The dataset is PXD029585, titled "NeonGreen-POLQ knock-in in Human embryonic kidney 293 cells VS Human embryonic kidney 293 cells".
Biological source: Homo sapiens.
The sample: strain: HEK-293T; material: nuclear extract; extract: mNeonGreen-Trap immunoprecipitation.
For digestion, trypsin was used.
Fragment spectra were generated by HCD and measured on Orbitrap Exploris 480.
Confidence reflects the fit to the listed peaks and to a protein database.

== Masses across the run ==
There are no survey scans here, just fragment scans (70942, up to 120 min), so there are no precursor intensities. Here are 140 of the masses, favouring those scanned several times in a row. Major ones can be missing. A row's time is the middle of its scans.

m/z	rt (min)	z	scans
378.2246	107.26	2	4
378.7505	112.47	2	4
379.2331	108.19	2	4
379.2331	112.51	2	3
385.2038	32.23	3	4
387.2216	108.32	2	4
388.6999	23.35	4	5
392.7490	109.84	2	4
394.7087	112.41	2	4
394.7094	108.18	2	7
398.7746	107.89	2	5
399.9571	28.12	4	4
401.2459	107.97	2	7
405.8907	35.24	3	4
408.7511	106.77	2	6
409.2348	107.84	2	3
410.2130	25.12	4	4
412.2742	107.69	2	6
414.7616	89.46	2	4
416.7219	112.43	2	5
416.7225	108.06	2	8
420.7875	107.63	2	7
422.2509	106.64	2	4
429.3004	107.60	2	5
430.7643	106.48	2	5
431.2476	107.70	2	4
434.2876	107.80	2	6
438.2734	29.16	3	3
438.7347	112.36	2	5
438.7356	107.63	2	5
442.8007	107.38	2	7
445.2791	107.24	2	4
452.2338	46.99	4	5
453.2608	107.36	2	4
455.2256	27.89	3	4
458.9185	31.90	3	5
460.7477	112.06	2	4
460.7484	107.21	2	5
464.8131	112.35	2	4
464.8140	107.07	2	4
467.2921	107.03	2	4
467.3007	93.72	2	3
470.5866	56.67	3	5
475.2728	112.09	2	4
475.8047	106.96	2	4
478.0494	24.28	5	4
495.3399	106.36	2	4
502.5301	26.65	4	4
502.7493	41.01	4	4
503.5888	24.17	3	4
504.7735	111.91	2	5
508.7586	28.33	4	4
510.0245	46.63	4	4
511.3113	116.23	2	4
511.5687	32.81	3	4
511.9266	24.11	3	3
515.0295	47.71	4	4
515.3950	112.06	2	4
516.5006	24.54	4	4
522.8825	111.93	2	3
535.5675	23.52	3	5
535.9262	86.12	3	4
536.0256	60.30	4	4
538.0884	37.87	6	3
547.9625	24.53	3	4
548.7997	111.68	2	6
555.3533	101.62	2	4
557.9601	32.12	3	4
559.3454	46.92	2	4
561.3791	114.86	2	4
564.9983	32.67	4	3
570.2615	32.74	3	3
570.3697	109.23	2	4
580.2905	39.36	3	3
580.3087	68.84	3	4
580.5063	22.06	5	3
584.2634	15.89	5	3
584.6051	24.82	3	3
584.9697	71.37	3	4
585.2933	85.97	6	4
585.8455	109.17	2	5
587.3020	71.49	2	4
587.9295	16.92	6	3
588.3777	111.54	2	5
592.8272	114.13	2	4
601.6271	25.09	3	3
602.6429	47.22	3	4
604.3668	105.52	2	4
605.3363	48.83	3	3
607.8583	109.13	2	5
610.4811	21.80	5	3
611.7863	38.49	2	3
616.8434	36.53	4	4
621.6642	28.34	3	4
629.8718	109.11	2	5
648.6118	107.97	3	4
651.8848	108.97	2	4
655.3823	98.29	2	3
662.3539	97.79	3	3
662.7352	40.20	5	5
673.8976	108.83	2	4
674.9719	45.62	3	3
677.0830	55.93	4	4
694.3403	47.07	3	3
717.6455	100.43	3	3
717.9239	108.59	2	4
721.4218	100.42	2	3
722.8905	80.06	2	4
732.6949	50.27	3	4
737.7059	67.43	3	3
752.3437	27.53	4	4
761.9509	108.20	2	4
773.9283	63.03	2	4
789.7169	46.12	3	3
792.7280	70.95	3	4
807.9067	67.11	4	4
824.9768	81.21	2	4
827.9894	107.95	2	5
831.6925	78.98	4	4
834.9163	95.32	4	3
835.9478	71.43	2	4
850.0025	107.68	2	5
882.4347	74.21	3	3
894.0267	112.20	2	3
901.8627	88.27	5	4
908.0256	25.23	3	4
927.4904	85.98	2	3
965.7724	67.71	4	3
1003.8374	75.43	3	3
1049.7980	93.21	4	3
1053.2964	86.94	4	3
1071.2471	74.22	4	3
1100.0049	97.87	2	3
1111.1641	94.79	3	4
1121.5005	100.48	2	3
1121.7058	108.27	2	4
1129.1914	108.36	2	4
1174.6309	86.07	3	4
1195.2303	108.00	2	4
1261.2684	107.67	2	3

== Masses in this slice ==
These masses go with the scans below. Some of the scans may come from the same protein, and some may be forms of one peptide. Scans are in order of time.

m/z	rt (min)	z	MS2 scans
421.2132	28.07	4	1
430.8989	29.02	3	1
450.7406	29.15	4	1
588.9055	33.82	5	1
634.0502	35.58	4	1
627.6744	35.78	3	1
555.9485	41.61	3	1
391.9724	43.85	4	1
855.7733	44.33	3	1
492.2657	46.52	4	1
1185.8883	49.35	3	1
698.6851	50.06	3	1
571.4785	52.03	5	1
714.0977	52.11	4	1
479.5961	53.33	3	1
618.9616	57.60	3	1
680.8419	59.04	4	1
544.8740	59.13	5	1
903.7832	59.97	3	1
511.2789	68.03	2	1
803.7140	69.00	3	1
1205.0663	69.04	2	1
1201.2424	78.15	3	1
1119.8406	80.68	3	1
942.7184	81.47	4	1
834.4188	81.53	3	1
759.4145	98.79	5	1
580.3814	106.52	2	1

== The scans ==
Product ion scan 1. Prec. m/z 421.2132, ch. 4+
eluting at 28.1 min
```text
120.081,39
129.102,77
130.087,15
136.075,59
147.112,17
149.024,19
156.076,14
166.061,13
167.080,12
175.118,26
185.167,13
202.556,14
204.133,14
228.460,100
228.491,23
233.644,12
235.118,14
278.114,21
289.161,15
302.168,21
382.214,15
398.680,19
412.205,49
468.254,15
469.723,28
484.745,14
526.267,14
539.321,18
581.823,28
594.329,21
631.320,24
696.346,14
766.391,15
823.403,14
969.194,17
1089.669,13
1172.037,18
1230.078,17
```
Peak annotations:
147.112 y1 +K
233.644 y3^2+ +YR
594.329 y4 +Q
766.391 y6 +GD
823.403 y7 +G
412.205 y7^2+
469.723 y8^2+ +D
526.267 y9^2+ +I
631.320 b5
129.102 y1-H2O
130.087 y1-NH3
289.161 y4-NH3^2+
468.254 b4-CH4SO
136.075 imm. Y
Sequence: IM(ox)RDVIDGGDQYRK - 0.99

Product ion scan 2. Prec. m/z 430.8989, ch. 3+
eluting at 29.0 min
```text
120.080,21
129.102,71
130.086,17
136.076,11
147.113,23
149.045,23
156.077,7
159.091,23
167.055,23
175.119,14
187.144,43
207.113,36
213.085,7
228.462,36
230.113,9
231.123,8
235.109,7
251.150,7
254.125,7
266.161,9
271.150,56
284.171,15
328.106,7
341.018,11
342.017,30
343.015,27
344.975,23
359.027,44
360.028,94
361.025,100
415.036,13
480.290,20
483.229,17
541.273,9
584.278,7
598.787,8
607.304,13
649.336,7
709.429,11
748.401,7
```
Peak annotations:
147.113 y1 +K
607.304 y5
235.109 b2 +SF
129.102 y1-H2O
130.086 y1-NH3
207.113 a2
120.080 imm. F
136.076 imm. Y
Sequence: SFALKHPEYAK - 0.90

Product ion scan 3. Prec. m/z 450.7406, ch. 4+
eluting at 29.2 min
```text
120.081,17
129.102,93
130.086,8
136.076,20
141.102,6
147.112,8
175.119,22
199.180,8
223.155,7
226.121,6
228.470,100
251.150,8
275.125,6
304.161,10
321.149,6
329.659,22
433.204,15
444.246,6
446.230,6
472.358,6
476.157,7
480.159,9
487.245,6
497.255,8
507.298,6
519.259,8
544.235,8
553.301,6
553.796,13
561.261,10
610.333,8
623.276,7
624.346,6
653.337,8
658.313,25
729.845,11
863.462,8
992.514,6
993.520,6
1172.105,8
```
Peak annotations:
175.119 y1 +R
304.161 y2 +E
433.204 y3 +E
561.261 y4 +Q
658.313 y5 +P
329.659 y5^2+
544.235 y4-NH3
321.149 y5-NH3^2+
653.337 internal PNRTPS
120.081 imm. F
Sequence: FKPNRTPSITPQEER - 0.90

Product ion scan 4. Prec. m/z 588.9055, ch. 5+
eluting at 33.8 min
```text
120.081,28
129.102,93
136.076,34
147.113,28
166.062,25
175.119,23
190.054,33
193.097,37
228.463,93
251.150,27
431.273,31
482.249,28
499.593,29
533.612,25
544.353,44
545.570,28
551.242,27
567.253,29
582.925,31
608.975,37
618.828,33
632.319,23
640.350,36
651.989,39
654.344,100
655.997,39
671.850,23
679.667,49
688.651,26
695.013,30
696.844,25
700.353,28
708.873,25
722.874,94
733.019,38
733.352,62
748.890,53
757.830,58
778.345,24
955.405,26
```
Peak annotations: none
Sequence: unidentified

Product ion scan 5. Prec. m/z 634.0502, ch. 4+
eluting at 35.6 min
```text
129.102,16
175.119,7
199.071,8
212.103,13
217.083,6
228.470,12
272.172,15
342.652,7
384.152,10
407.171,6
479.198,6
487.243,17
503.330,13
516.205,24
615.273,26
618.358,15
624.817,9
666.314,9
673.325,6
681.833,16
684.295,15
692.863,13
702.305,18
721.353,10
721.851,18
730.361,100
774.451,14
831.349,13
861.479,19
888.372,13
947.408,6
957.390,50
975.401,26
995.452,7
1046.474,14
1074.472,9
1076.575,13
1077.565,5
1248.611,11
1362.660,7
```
Peak annotations:
503.330 y4
618.358 y5 +D
774.451 y7 +GV
861.479 y8 +S
1076.575 y10 +SQ
1248.611 y12 +GD
624.817 y12^2+
1362.660 y13 +N
681.833 y13^2+
730.361 y14^2+ +P
487.243 y14^3+
673.325 y20^3+
516.205 b4
615.273 b5 +V
702.305 b6 +S
831.349 b7 +E
888.372 b8 +G
975.401 b9 +S
1074.472 b10 +V
129.102 y1-H2O
721.353 y14-H2O^2+
721.851 y14-NH3^2+
384.152 b3-NH3
684.295 b6-H2O
342.652 b6-H2O^2+
407.171 b7-H2O^2+
957.390 b9-H2O
479.198 b9-H2O^2+
947.408 a9
1046.474 a10
199.071 internal SE-H2O
212.103 internal PN
217.083 internal SE
Sequence: RDEDVSEGSVPNGDSQSGVDSLRK - 0.99

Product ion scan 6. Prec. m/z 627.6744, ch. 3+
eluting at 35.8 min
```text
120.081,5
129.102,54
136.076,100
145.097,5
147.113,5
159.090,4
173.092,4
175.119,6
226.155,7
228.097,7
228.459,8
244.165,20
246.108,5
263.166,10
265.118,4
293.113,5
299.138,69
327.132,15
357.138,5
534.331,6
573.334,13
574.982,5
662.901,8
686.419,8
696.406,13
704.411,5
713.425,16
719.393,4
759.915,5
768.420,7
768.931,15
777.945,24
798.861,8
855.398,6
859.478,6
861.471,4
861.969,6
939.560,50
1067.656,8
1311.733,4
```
Peak annotations:
147.113 y1 +K
244.165 y2 +P
573.334 y6
686.419 y7 +I
939.560 y10 +PGV
1067.656 y11 +K
534.331 y11^2+
662.901 y14^2+ +GSI
713.425 y15^2+ +T
777.945 y16^2+ +E
859.478 y17^2+ +Y
327.132 b2 +YY
129.102 y1-H2O
226.155 y2-H2O
299.138 a2
228.097 internal TGS-H2O
246.108 internal TGS
265.118 internal YE-CO
293.113 internal YE
136.076 imm. Y
Sequence: YYETGSIKPGVIGGSKPK - 0.99

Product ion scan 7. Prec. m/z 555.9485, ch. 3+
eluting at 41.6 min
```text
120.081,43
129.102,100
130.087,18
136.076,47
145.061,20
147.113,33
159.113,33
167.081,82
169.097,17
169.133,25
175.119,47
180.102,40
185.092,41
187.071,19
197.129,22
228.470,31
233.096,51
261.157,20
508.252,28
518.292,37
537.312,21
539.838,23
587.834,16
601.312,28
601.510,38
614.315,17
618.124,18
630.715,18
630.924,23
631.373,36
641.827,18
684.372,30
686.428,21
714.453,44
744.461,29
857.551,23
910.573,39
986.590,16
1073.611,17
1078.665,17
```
Peak annotations:
147.113 y1 +K
261.157 y2 +N
518.292 y4 +KE
631.373 y5 +I
744.461 y6 +L
857.551 y7 +L
986.590 y8 +E
1073.611 y9 +S
537.312 y9^2+
587.834 y10^2+ +T
129.102 y1-H2O
130.087 y1-NH3
233.096 a2
Sequence: EMSGSTSELLIKENK - 0.99

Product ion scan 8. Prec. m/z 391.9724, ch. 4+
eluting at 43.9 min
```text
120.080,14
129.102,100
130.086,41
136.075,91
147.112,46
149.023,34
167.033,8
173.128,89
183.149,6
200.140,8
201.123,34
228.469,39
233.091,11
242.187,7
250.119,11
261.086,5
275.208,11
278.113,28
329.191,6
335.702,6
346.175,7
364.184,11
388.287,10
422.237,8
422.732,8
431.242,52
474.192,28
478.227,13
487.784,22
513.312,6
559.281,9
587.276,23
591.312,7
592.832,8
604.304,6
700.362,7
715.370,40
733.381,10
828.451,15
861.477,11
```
Peak annotations:
147.112 y1 +K
275.208 y2 +K
388.287 y3 +L
861.477 y7
431.242 y7^2+
487.784 y8^2+ +L
201.123 b2 +TV
364.184 b3 +Y
478.227 b4 +N
591.312 b5 +L
129.102 y1-H2O
130.086 y1-NH3
422.237 y7-H2O^2+
422.732 y7-NH3^2+
592.832 y10-NH3^2+
346.175 b3-H2O
173.128 a2
242.187 internal LK
250.119 internal YN-CO
278.113 internal YN
474.192 internal SDRD
513.312 internal RDLK
136.075 imm. Y
Sequence: TVYNLLSDRDLKK - 0.99

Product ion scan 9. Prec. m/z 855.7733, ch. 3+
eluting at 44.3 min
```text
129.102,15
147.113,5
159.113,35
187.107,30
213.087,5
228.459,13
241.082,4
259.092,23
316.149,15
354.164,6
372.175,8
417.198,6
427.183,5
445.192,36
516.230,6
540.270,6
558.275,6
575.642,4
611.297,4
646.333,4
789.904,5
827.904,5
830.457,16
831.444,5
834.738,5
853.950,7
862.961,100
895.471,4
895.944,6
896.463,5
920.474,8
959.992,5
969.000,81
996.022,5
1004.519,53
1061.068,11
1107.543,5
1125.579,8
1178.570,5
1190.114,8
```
Peak annotations:
147.113 y1 +K
830.457 y8
862.961 y16^2+
920.474 y17^2+ +D
969.000 y18^2+ +P
1004.519 y19^2+ +A
1061.068 y20^2+ +I
1125.579 y21^2+ +E
1190.114 y22^2+ +E
187.107 b2 +SV
316.149 b3 +E
445.192 b4 +E
558.275 b5 +I
129.102 y1-H2O
853.950 y16-H2O^2+
959.992 y18-H2O^2+
427.183 b4-H2O
540.270 b5-H2O
611.297 b6-H2O
159.113 a2
417.198 a4
213.087 internal PD
241.082 internal EE-H2O
259.092 internal EE
354.164 internal EEI-H2O
372.175 internal EEI
Sequence: SVEEIAPDPSEAKRPEPPSTSTLK - 0.90

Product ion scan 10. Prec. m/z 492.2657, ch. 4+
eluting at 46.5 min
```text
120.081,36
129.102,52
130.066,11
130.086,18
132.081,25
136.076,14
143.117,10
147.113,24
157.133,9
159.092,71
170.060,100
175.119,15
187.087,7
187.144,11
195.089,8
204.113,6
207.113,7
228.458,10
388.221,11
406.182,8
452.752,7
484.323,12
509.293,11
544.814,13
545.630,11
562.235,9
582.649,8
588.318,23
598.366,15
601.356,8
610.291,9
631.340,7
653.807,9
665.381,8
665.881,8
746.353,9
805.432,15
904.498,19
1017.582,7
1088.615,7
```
Peak annotations:
147.113 y1 +K
388.221 y4 +PGS
805.432 y7 +NRF
904.498 y8 +V
452.752 y8^2+
1017.582 y9 +I
509.293 y9^2+
1088.615 y10 +A
544.814 y10^2+
601.356 y11^2+ +L
665.381 y12^2+ +Q
129.102 y1-H2O
130.086 y1-NH3
120.081 imm. F
159.092 imm. W
665.881 y12^2+ isotope
Sequence: WQQGHQLAIVNRFPGSK - 0.99

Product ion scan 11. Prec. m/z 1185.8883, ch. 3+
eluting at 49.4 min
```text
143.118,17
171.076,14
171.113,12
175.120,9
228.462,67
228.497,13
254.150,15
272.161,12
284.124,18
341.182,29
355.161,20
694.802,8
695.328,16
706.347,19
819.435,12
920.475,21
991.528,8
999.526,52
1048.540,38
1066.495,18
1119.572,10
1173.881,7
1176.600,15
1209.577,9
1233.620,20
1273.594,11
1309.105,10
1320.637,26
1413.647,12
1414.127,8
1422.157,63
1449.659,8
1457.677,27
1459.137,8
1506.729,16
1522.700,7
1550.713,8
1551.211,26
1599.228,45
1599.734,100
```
Peak annotations:
175.120 y1 +R
706.347 y7
819.435 y8 +L
920.475 y9 +T
991.528 y10 +A
1048.540 y11 +G
1119.572 y12 +A
1176.600 y13 +G
1233.620 y14 +G
1320.637 y15 +S
1506.729 y17 +GE
1209.577 y25^2+
1273.594 y27^2+ +GA
1309.105 y28^2+ +A
1422.157 y30^2+ +PE
1457.677 y31^2+ +A
1550.713 y33^2+ +GE
1599.228 y34^2+ +P
171.113 b2 +GL
272.161 b3 +T
1413.647 y30-NH3^2+
254.150 b3-H2O
341.182 b4-H2O
695.328 b8-H2O
143.118 a2
284.124 internal PGE
355.161 internal PGEA
1551.211 y33^2+ isotope
1599.734 y34^2+ isotope
Sequence: GLTSPGEAPEAGARAPEEEAEGESGGAGATLSSAQSAR - 0.99

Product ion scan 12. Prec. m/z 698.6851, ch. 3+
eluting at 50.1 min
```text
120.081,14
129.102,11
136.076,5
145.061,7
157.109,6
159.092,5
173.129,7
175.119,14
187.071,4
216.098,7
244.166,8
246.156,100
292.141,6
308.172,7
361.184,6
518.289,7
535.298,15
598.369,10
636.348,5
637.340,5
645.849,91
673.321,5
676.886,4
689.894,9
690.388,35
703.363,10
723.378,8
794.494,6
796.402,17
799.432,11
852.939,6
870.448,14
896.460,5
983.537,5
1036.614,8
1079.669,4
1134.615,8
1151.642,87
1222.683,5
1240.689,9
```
Peak annotations:
175.119 y1 +R
518.289 y10^2+
645.849 y13^2+ +PAS
703.363 y14^2+ +D
796.402 y15^2+ +W
852.939 y16^2+ +L
896.460 y17^2+ +S
145.061 b2 +SG
216.098 b3 +A
157.109 y1-H2O
637.340 y13-NH3^2+
159.092 imm. W
Sequence: SGASSLWDPASPAPTSGPRPR - 0.90
Looks chimeric with: RTNIIPVLEDAR (2+), giving y2 246.156, y3 361.184, b5 598.369, b7 794.494, y7 799.432, b9 1036.614, b10 1151.642, b11 1222.683, y11 1240.689

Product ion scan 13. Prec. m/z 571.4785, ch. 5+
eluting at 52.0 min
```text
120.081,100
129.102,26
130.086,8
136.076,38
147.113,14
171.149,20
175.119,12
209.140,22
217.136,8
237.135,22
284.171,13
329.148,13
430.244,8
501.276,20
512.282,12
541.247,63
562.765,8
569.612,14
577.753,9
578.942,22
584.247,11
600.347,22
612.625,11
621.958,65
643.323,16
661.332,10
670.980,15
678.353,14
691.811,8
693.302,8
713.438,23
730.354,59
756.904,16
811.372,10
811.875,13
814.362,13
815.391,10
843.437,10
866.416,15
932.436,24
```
Peak annotations:
147.113 y1 +K
284.171 y2 +H
512.282 y4 +DL
643.323 y5 +M
730.354 y6 +S
843.437 y7 +I
237.135 b2 +HV
811.372 b15^2+
541.247 b15^3+
578.942 b16^3+ +L
932.436 b17^2+ +E
621.958 b17^3+
670.980 b18^3+ +F
129.102 y1-H2O
130.086 y1-NH3
209.140 a2
120.081 imm. F
136.076 imm. Y
811.875 b15^2+ isotope
Sequence: HVAYVEGSRSPHEGDLEFISMDLHK - 0.90

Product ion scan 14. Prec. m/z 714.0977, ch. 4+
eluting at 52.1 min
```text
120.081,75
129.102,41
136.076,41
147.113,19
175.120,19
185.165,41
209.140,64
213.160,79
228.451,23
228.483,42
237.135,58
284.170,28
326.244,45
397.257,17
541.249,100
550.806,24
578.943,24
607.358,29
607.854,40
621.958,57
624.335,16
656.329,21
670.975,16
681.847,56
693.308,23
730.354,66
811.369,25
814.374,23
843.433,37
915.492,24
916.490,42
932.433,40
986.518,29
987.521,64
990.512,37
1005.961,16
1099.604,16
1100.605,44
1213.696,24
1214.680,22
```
The same neutral mass as scan 13, in a different charge state and at about the same time. Recurring here: that scan's b16^3+, b17^2+, b17^3+, b18^3+, y1, y2, y6 and y7.
Peak annotations:
147.113 y1 +K
284.170 y2 +H
397.257 y3 +L
730.354 y6 +SMD
843.433 y7 +I
990.512 y8 +F
237.135 b2 +HV
811.369 b15^2+
541.249 b15^3+
578.943 b16^3+ +L
932.433 b17^2+ +E
621.958 b17^3+
1005.961 b18^2+ +F
670.975 b18^3+
129.102 y1-H2O
209.140 a2
120.081 imm. F
136.076 imm. Y
Sequence: HVAYVEGSRSPHEGDLEFISMDLHK - 0.90

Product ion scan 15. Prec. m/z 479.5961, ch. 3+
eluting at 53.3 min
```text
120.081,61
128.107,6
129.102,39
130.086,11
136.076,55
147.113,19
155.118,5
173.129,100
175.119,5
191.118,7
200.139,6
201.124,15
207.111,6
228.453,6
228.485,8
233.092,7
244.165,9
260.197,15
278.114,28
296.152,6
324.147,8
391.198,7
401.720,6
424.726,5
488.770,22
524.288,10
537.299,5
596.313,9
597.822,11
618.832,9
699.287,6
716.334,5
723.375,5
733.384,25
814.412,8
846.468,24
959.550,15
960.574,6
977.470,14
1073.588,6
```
Relative to scan 8, the neutral mass is about 128.09 Da lighter. Shared peaks include that scan's b2 and y1. Shifted by that mass: that scan's y3 to 260.197 (y2 here), y7 to 733.384 (y6 here).
Peak annotations:
147.113 y1 +K
260.197 y2 +L
733.384 y6
846.468 y7 +L
959.550 y8 +L
1073.588 y9 +N
537.299 y9^2+
618.832 y10^2+ +Y
201.124 b2 +TV
129.102 y1-H2O
130.086 y1-NH3
173.129 a2
278.114 internal YN
391.198 internal YNL
136.076 imm. Y
Sequence: TVYNLLSDRDLK - 0.99

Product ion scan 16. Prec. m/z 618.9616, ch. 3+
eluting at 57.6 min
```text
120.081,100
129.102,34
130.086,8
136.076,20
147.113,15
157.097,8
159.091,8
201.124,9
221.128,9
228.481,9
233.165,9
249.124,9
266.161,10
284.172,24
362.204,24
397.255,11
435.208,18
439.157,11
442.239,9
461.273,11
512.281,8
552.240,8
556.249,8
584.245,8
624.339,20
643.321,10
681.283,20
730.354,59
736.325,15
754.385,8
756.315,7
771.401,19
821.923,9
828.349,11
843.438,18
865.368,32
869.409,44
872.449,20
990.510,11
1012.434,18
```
Against scan 13, this peptide measures about 998.49 Da lighter. The peaks in common include that scan's y1, y2, y4, y5, y6 and y7.
Peak annotations:
147.113 y1 +K
284.172 y2 +H
397.255 y3 +L
512.281 y4 +D
643.321 y5 +M
730.354 y6 +S
843.438 y7 +I
990.510 y8 +F
736.325 b7
865.368 b8 +E
1012.434 b9 +F
129.102 y1-H2O
130.086 y1-NH3
266.161 y2-H2O
157.097 a2
201.124 internal IS
439.157 internal HEGD
120.081 imm. F
Sequence: SPHEGDLEFISMDLHK - 0.99
Looks chimeric with: LGRDPTNDLTFYVSQK (3+), giving y3 362.204, b4 442.239, y4 461.273, b7 754.385, y6 771.401, b8 869.409, y7 872.449

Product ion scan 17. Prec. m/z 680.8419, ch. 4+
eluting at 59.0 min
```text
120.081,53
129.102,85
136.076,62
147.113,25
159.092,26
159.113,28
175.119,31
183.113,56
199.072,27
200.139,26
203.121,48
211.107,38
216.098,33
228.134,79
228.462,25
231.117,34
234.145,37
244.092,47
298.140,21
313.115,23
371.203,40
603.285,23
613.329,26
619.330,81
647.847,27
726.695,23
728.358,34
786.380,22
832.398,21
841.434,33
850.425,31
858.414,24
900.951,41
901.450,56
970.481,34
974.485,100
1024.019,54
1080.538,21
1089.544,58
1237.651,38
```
Peak annotations:
147.113 y1 +K
234.145 y2 +S
371.203 y3 +H
613.329 y5 +EI
728.358 y6 +D
841.434 y7 +I
970.481 y8 +E
786.380 y13^2+
850.425 y14^2+ +K
900.951 y15^2+ +T
974.485 y16^2+ +F
1024.019 y17^2+ +V
1089.544 y18^2+ +M
726.695 y18^3+
228.134 b2 +LN
129.102 y1-H2O
1080.538 y18-H2O^2+
211.107 b2-NH3
200.139 a2
203.121 internal VM-CO
216.098 internal NE-CO
231.117 internal VM
244.092 internal NE
120.081 imm. F
901.450 y15^2+ isotope
Sequence: LNESVMVFTKDQTEKEIDEIHSK - 0.99

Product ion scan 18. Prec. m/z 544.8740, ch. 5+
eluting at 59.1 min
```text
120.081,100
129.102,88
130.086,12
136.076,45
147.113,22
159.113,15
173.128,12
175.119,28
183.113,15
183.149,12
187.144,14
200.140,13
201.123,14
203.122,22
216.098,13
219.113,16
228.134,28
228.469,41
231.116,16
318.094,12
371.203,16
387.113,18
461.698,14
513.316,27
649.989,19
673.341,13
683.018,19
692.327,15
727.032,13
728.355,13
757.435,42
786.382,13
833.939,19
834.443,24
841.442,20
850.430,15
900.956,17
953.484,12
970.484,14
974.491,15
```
The same neutral mass as scan 17, in a different charge state and at about the same time. Recurring here: that scan's y3, y6, y7, y8, y13^2+, y14^2+, y15^2+ and y16^2+.
Peak annotations:
147.113 y1 +K
371.203 y3 +HS
728.355 y6 +DEI
841.442 y7 +I
970.484 y8 +E
786.382 y13^2+
850.430 y14^2+ +K
900.956 y15^2+ +T
974.491 y16^2+ +F
649.989 y16^3+
683.018 y17^3+ +V
228.134 b2 +LN
129.102 y1-H2O
130.086 y1-NH3
200.140 a2
120.081 imm. F
Sequence: LNESVMVFTKDQTEKEIDEIHSK - 0.99

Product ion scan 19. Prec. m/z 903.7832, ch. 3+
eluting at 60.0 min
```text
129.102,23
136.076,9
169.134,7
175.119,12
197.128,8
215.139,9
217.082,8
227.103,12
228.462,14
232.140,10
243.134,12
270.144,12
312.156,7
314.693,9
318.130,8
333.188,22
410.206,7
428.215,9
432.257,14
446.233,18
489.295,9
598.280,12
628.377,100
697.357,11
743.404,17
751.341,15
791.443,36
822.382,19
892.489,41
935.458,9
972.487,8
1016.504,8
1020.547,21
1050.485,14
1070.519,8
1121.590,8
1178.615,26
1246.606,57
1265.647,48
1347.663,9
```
Peak annotations:
175.119 y1 +R
232.140 y2 +G
333.188 y3 +T
432.257 y4 +V
628.377 y6 +PV
314.693 y6^2+
791.443 y7 +Y
892.489 y8 +T
1020.547 y9 +Q
1121.590 y10 +T
1178.615 y11 +G
1265.647 y12 +S
972.487 y19-H2O^2+
270.144 b3-H2O
428.215 b5-H2O
169.134 internal PV-CO
197.128 internal PV
215.139 internal EL-CO
227.103 internal PE
243.134 internal EL
598.280 internal PELGSN
136.076 imm. Y
Sequence: SSLSASTNPELGSNVSGTQTYPVVTGR - 0.90

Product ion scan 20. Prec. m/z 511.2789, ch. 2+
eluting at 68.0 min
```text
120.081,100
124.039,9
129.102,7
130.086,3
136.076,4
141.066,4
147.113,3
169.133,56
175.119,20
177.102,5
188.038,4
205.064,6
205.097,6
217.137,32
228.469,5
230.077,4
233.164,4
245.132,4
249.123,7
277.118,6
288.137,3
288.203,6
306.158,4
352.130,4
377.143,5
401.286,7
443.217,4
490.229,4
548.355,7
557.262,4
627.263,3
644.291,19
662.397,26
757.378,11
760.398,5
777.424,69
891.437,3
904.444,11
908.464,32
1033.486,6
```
Peak annotations:
175.119 y1 +R
288.203 y2 +I
401.286 y3 +L
548.355 y4 +F
662.397 y5 +N
777.424 y6 +D
908.464 y7 +M
245.132 b2 +LM
760.398 y6-NH3
891.437 y7-NH3
217.137 a2
230.077 internal DN
377.143 internal DNF
490.229 internal DNFL
120.081 imm. F
Sequence: LMDNFLIR - 0.99

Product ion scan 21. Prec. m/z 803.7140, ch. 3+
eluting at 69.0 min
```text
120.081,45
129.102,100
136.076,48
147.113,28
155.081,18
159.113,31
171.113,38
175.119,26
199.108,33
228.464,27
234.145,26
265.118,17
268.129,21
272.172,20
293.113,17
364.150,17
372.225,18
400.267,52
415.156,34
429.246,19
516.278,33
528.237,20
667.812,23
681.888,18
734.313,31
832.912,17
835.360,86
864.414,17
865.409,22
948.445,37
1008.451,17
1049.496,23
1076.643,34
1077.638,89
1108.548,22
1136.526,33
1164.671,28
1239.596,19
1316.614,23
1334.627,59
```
Peak annotations:
147.113 y1 +K
372.225 y3 +PQ
429.246 y4 +G
516.278 y5 +S
734.313 y7 +CD
835.360 y8 +T
948.445 y9 +L
1049.496 y10 +T
1136.526 y11 +S
1334.627 y13 +PT
667.812 y13^2+
415.156 b4
528.237 b5 +I
129.102 y1-H2O
1316.614 y13-H2O
155.081 internal GP
171.113 internal GI
199.108 internal PT
265.118 internal YE-CO
293.113 internal YE
364.150 internal YEA
136.076 imm. Y
Sequence: DNQGILYEAAPTSTLTCDSGPQK - 0.99

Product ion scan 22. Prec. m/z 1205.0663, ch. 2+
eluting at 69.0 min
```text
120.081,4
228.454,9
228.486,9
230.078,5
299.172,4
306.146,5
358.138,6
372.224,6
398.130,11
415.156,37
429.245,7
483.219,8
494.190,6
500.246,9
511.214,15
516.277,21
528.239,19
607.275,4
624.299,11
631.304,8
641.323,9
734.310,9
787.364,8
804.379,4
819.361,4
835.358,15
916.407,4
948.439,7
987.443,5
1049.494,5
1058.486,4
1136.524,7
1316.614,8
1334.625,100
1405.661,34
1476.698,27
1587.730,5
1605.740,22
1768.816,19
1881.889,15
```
The same neutral mass as scan 21, at another charge and at about the same time. The peaks in common include scan 21's y4, y5, y7, y8, y9, y10, y11 and y13.
Peak annotations:
372.224 y3 +PQK
429.245 y4 +G
516.277 y5 +S
631.304 y6 +D
734.310 y7 +C
835.358 y8 +T
948.439 y9 +L
1049.494 y10 +T
1136.524 y11 +S
1334.625 y13 +PT
1405.661 y14 +A
1476.698 y15 +A
1605.740 y16 +E
1768.816 y17 +Y
1881.889 y18 +L
230.078 b2 +DN
358.138 b3 +Q
415.156 b4 +G
528.239 b5 +I
641.323 b6 +L
1316.614 y13-H2O
1587.730 y16-H2O
398.130 b4-NH3
511.214 b5-NH3
624.299 b6-NH3
787.364 b7-NH3
916.407 b8-NH3
987.443 b9-NH3
1058.486 b10-NH3
500.246 a5
299.172 internal QGI
Sequence: DNQGILYEAAPTSTLTCDSGPQK - 0.95

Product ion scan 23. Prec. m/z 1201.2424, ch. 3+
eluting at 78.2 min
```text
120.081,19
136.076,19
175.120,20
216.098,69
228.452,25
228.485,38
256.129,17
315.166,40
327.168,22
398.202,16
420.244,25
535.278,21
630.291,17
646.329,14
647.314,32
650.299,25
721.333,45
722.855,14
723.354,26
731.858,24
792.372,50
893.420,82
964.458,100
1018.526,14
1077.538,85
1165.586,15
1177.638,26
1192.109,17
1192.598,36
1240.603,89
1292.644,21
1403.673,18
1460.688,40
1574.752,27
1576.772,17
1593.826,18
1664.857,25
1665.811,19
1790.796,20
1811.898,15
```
Peak annotations:
420.244 y4
535.278 y5 +D
650.299 y6 +D
721.333 y7 +A
792.372 y8 +A
893.420 y9 +T
964.458 y10 +A
1077.538 y11 +L
1240.603 y12 +Y
1403.673 y13 +Y
1460.688 y14 +G
1574.752 y15 +N
1790.796 y17 +SE
216.098 b2 +TN
315.166 b3 +V
647.314 b6 +ANF
1292.644 b13
1664.857 b17
1811.898 b18 +F
630.291 b6-NH3
731.858 b15-H2O^2+
1576.772 b16-NH3
120.081 imm. F
136.076 imm. Y
Sequence: TNVANFPGHSGPITSIAFSENGYYLATAADDSSVK - 0.99

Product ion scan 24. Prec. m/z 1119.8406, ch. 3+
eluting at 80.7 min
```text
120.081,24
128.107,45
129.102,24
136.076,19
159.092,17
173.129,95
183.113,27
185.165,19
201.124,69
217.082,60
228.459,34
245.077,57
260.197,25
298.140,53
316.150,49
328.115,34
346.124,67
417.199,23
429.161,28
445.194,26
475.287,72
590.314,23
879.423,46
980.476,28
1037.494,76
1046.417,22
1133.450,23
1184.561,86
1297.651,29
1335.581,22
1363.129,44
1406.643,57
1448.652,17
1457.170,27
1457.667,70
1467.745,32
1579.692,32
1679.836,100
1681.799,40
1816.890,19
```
Peak annotations:
260.197 y2 +IK
475.287 y4 +SQ
590.314 y5 +D
879.423 y8 +GTM
980.476 y9 +T
1037.494 y10 +G
1184.561 y11 +F
1297.651 y12 +I
1467.745 y14 +GL
1679.836 y16 +PD
1363.129 y26^2+
1406.643 y27^2+ +S
1457.170 y28^2+ +T
201.124 b2 +VT
316.150 b3 +D
445.194 b4 +E
129.102 y1-H2O
1448.652 y28-NH3^2+
183.113 b2-H2O
298.140 b3-H2O
173.129 a2
417.199 a4
217.082 internal TD
245.077 internal DE
328.115 internal TDE-H2O
346.124 internal TDE
120.081 imm. F
1457.667 y28^2+ isotope
Sequence: VTDETSGCS(-h2o)LTCAQFH(ox)PDGLIFGTGTMDSQIK - 0.35; else VTDETSGCS(-h2o)LTCAQFHP(ox)DGLIFGTGTMDSQIK - 0.05
The doubt is over which residue is modified.

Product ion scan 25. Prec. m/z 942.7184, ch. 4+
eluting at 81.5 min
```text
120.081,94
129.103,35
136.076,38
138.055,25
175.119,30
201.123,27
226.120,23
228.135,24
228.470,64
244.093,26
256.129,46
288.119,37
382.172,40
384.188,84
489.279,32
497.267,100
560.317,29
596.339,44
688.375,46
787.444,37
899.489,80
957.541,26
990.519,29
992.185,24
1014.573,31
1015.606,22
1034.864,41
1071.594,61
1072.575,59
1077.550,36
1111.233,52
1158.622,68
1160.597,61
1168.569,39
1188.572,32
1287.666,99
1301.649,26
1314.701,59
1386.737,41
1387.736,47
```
Peak annotations:
992.185 y25^3+
1034.864 y26^3+ +Q
1077.550 y27^3+ +Q
1111.233 y28^3+ +T
288.119 b3 +ADT
129.103 y1-H2O
120.081 imm. F
136.076 imm. Y
Sequence: ADTFTQQQLEALDRVFERPSYPDVFQASEHIK picked at isotope +2 - 0.55

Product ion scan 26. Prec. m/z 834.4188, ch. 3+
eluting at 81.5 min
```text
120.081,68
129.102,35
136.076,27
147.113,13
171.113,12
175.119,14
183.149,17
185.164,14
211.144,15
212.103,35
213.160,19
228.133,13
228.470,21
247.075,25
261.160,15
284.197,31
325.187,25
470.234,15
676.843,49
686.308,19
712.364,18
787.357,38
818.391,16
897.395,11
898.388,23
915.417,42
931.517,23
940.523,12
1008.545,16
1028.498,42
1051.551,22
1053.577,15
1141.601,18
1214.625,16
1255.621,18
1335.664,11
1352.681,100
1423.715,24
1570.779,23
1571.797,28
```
Peak annotations:
147.113 y1 +K
470.234 y4 +GHE
686.308 y6 +SE
787.357 y7 +T
915.417 y8 +Q
1028.498 y9 +L
1255.621 y11 +NL
1352.681 y12 +P
676.843 y12^2+
1423.715 y13 +A
712.364 y13^2+
1570.779 y14 +F
247.075 b2 +MD
129.102 y1-H2O
897.395 y8-H2O
898.388 y8-NH3
1335.664 y12-NH3
171.113 internal AV
185.164 internal VI-CO
212.103 internal PN
213.160 internal VI
228.133 internal NL
261.160 internal IF
284.197 internal LAV
325.187 internal PNL
120.081 imm. F
Sequence: MDSSNLAVIFAPNLLQTSEGHEK - 0.99

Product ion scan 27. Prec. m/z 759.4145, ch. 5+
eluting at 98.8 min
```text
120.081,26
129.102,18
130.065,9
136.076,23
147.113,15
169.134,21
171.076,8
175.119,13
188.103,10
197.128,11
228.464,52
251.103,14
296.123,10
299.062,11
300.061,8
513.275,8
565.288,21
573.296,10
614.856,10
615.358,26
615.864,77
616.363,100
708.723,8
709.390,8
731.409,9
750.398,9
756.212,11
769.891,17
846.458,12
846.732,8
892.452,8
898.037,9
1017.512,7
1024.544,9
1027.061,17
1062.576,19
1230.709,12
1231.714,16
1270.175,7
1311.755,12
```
Peak annotations:
147.113 y1 +K
1311.755 y11
1027.061 y17^2+
1062.576 y18^2+ +A
708.723 y18^3+
129.102 y1-H2O
296.123 b3-NH3
769.891 b16-H2O^2+
188.103 a2
Sequence: QSPVPILHGAAALADDLAEELQNKPLNSEIRELLK - 0.60

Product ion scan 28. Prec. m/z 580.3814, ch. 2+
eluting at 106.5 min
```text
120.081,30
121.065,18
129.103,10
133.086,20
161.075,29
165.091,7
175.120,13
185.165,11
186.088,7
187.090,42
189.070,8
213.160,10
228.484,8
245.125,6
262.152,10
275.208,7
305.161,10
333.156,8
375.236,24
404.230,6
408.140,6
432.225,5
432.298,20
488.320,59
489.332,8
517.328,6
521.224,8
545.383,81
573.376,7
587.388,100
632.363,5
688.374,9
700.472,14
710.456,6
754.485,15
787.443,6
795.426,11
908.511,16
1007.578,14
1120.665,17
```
Peak annotations: none
Sequence: unassigned
Several fragments fit a peptide of similar m/z: GMGGAFVLVLYDEIKK (3+), giving b2 189.070, y2 275.208, y5 632.363, y6 795.426, y7 908.511, y8 1007.578, y9 1120.665

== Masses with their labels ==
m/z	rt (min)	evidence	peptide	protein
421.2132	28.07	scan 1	IM(ox)RDVIDGGDQYRK	PRORP
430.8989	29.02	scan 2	SFALKHPEYAK	LPCAT2
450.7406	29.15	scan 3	FKPNRTPSITPQEER	ARHGAP11A
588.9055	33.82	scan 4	not assigned	-
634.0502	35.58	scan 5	RDEDVSEGSVPNGDSQSGVDSLRK	a variant or close relative of PAX2
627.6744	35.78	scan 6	YYETGSIKPGVIGGSKPK	PAX2 (or a close relative)
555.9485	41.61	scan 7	EMSGSTSELLIKENK	RAD18
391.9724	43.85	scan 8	TVYNLLSDRDLKK	RAD18
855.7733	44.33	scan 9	SVEEIAPDPSEAKRPEPPSTSTLK	RAD18
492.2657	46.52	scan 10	WQQGHQLAIVNRFPGSK	PRORP
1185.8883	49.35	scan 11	GLTSPGEAPEAGARAPEEEAEGESGGAGATLSSAQSAR	PHF1
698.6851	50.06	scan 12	SGASSLWDPASPAPTSGPRPR	PHF1 (or a close relative)
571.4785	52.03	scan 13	HVAYVEGSRSPHEGDLEFISMDLHK	VRK3
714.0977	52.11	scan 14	HVAYVEGSRSPHEGDLEFISMDLHK	VRK3
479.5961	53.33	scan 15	TVYNLLSDRDLK	RAD18
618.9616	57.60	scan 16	SPHEGDLEFISMDLHK	VRK3
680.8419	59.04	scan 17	LNESVMVFTKDQTEKEIDEIHSK	RAD18
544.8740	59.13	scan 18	LNESVMVFTKDQTEKEIDEIHSK	RAD18
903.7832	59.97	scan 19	SSLSASTNPELGSNVSGTQTYPVVTGR	PAX2
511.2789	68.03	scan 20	LMDNFLIR	RAD18
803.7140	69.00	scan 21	DNQGILYEAAPTSTLTCDSGPQK	VRK3
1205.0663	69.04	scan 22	DNQGILYEAAPTSTLTCDSGPQK	VRK3
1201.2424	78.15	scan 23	TNVANFPGHSGPITSIAFSENGYYLATAADDSSVK	PRPF19
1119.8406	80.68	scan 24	VTDETSGCS(-h2o)LTCAQFH(ox)PDGLIFGTGTMDSQIK (only a guess)	PRPF19, if the peptide is right
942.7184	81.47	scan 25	ADTFTQQQLEALDRVFERPSYPDVFQASEHIK picked at isotope +2 (uncertain)	PAX2, if the peptide is right
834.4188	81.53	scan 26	MDSSNLAVIFAPNLLQTSEGHEK	ARHGAP11A (or a close relative)
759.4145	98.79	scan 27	QSPVPILHGAAALADDLAEELQNKPLNSEIRELLK (uncertain)	MPP7, if the peptide is right
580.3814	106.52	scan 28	not assigned	-

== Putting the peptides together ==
- Scans 1 and 10: 2 peptides of Mitochondrial ribonuclease P catalytic subunit (PRORP, O15091). These scans cover residues 372-385 and 520-536 of its 583 residues.
- Scans 3 and 26: 2 peptides of Rho GTPase-activating protein 11A (ARHGAP11A, Q6P4F7). These scans cover residues 190-212 and 297-311 of its 1023 residues. 1 of the peptides could also come from a close relative.
- Scans 5, 6 and 19: 3 peptides of Paired box protein Pax-2 (PAX2, Q02962) or of its close relatives. Scan 25 may belong here too.
- Scans 7, 8, 9, 15, 17, 18 and 20: 6 peptides of E3 ubiquitin-protein ligase RAD18 (RAD18, Q9NS91). These scans cover residues 132-154, 174-197, 246-258 and 319-341 of its 495 residues.
- Scans 11 and 12: 2 peptides of Isoform 1 of PHD finger protein 1 (PHF1, O43189-2). These scans cover residues 10-30 and 357-394 of its 457 residues. 1 of the peptides could also come from a close relative.
- Scans 13, 14, 16, 21 and 22: 3 peptides of Serine/threonine-protein kinase VRK3 (VRK3, Q8IV63). These scans cover residues 175-197 and 339-363 of its 474 residues.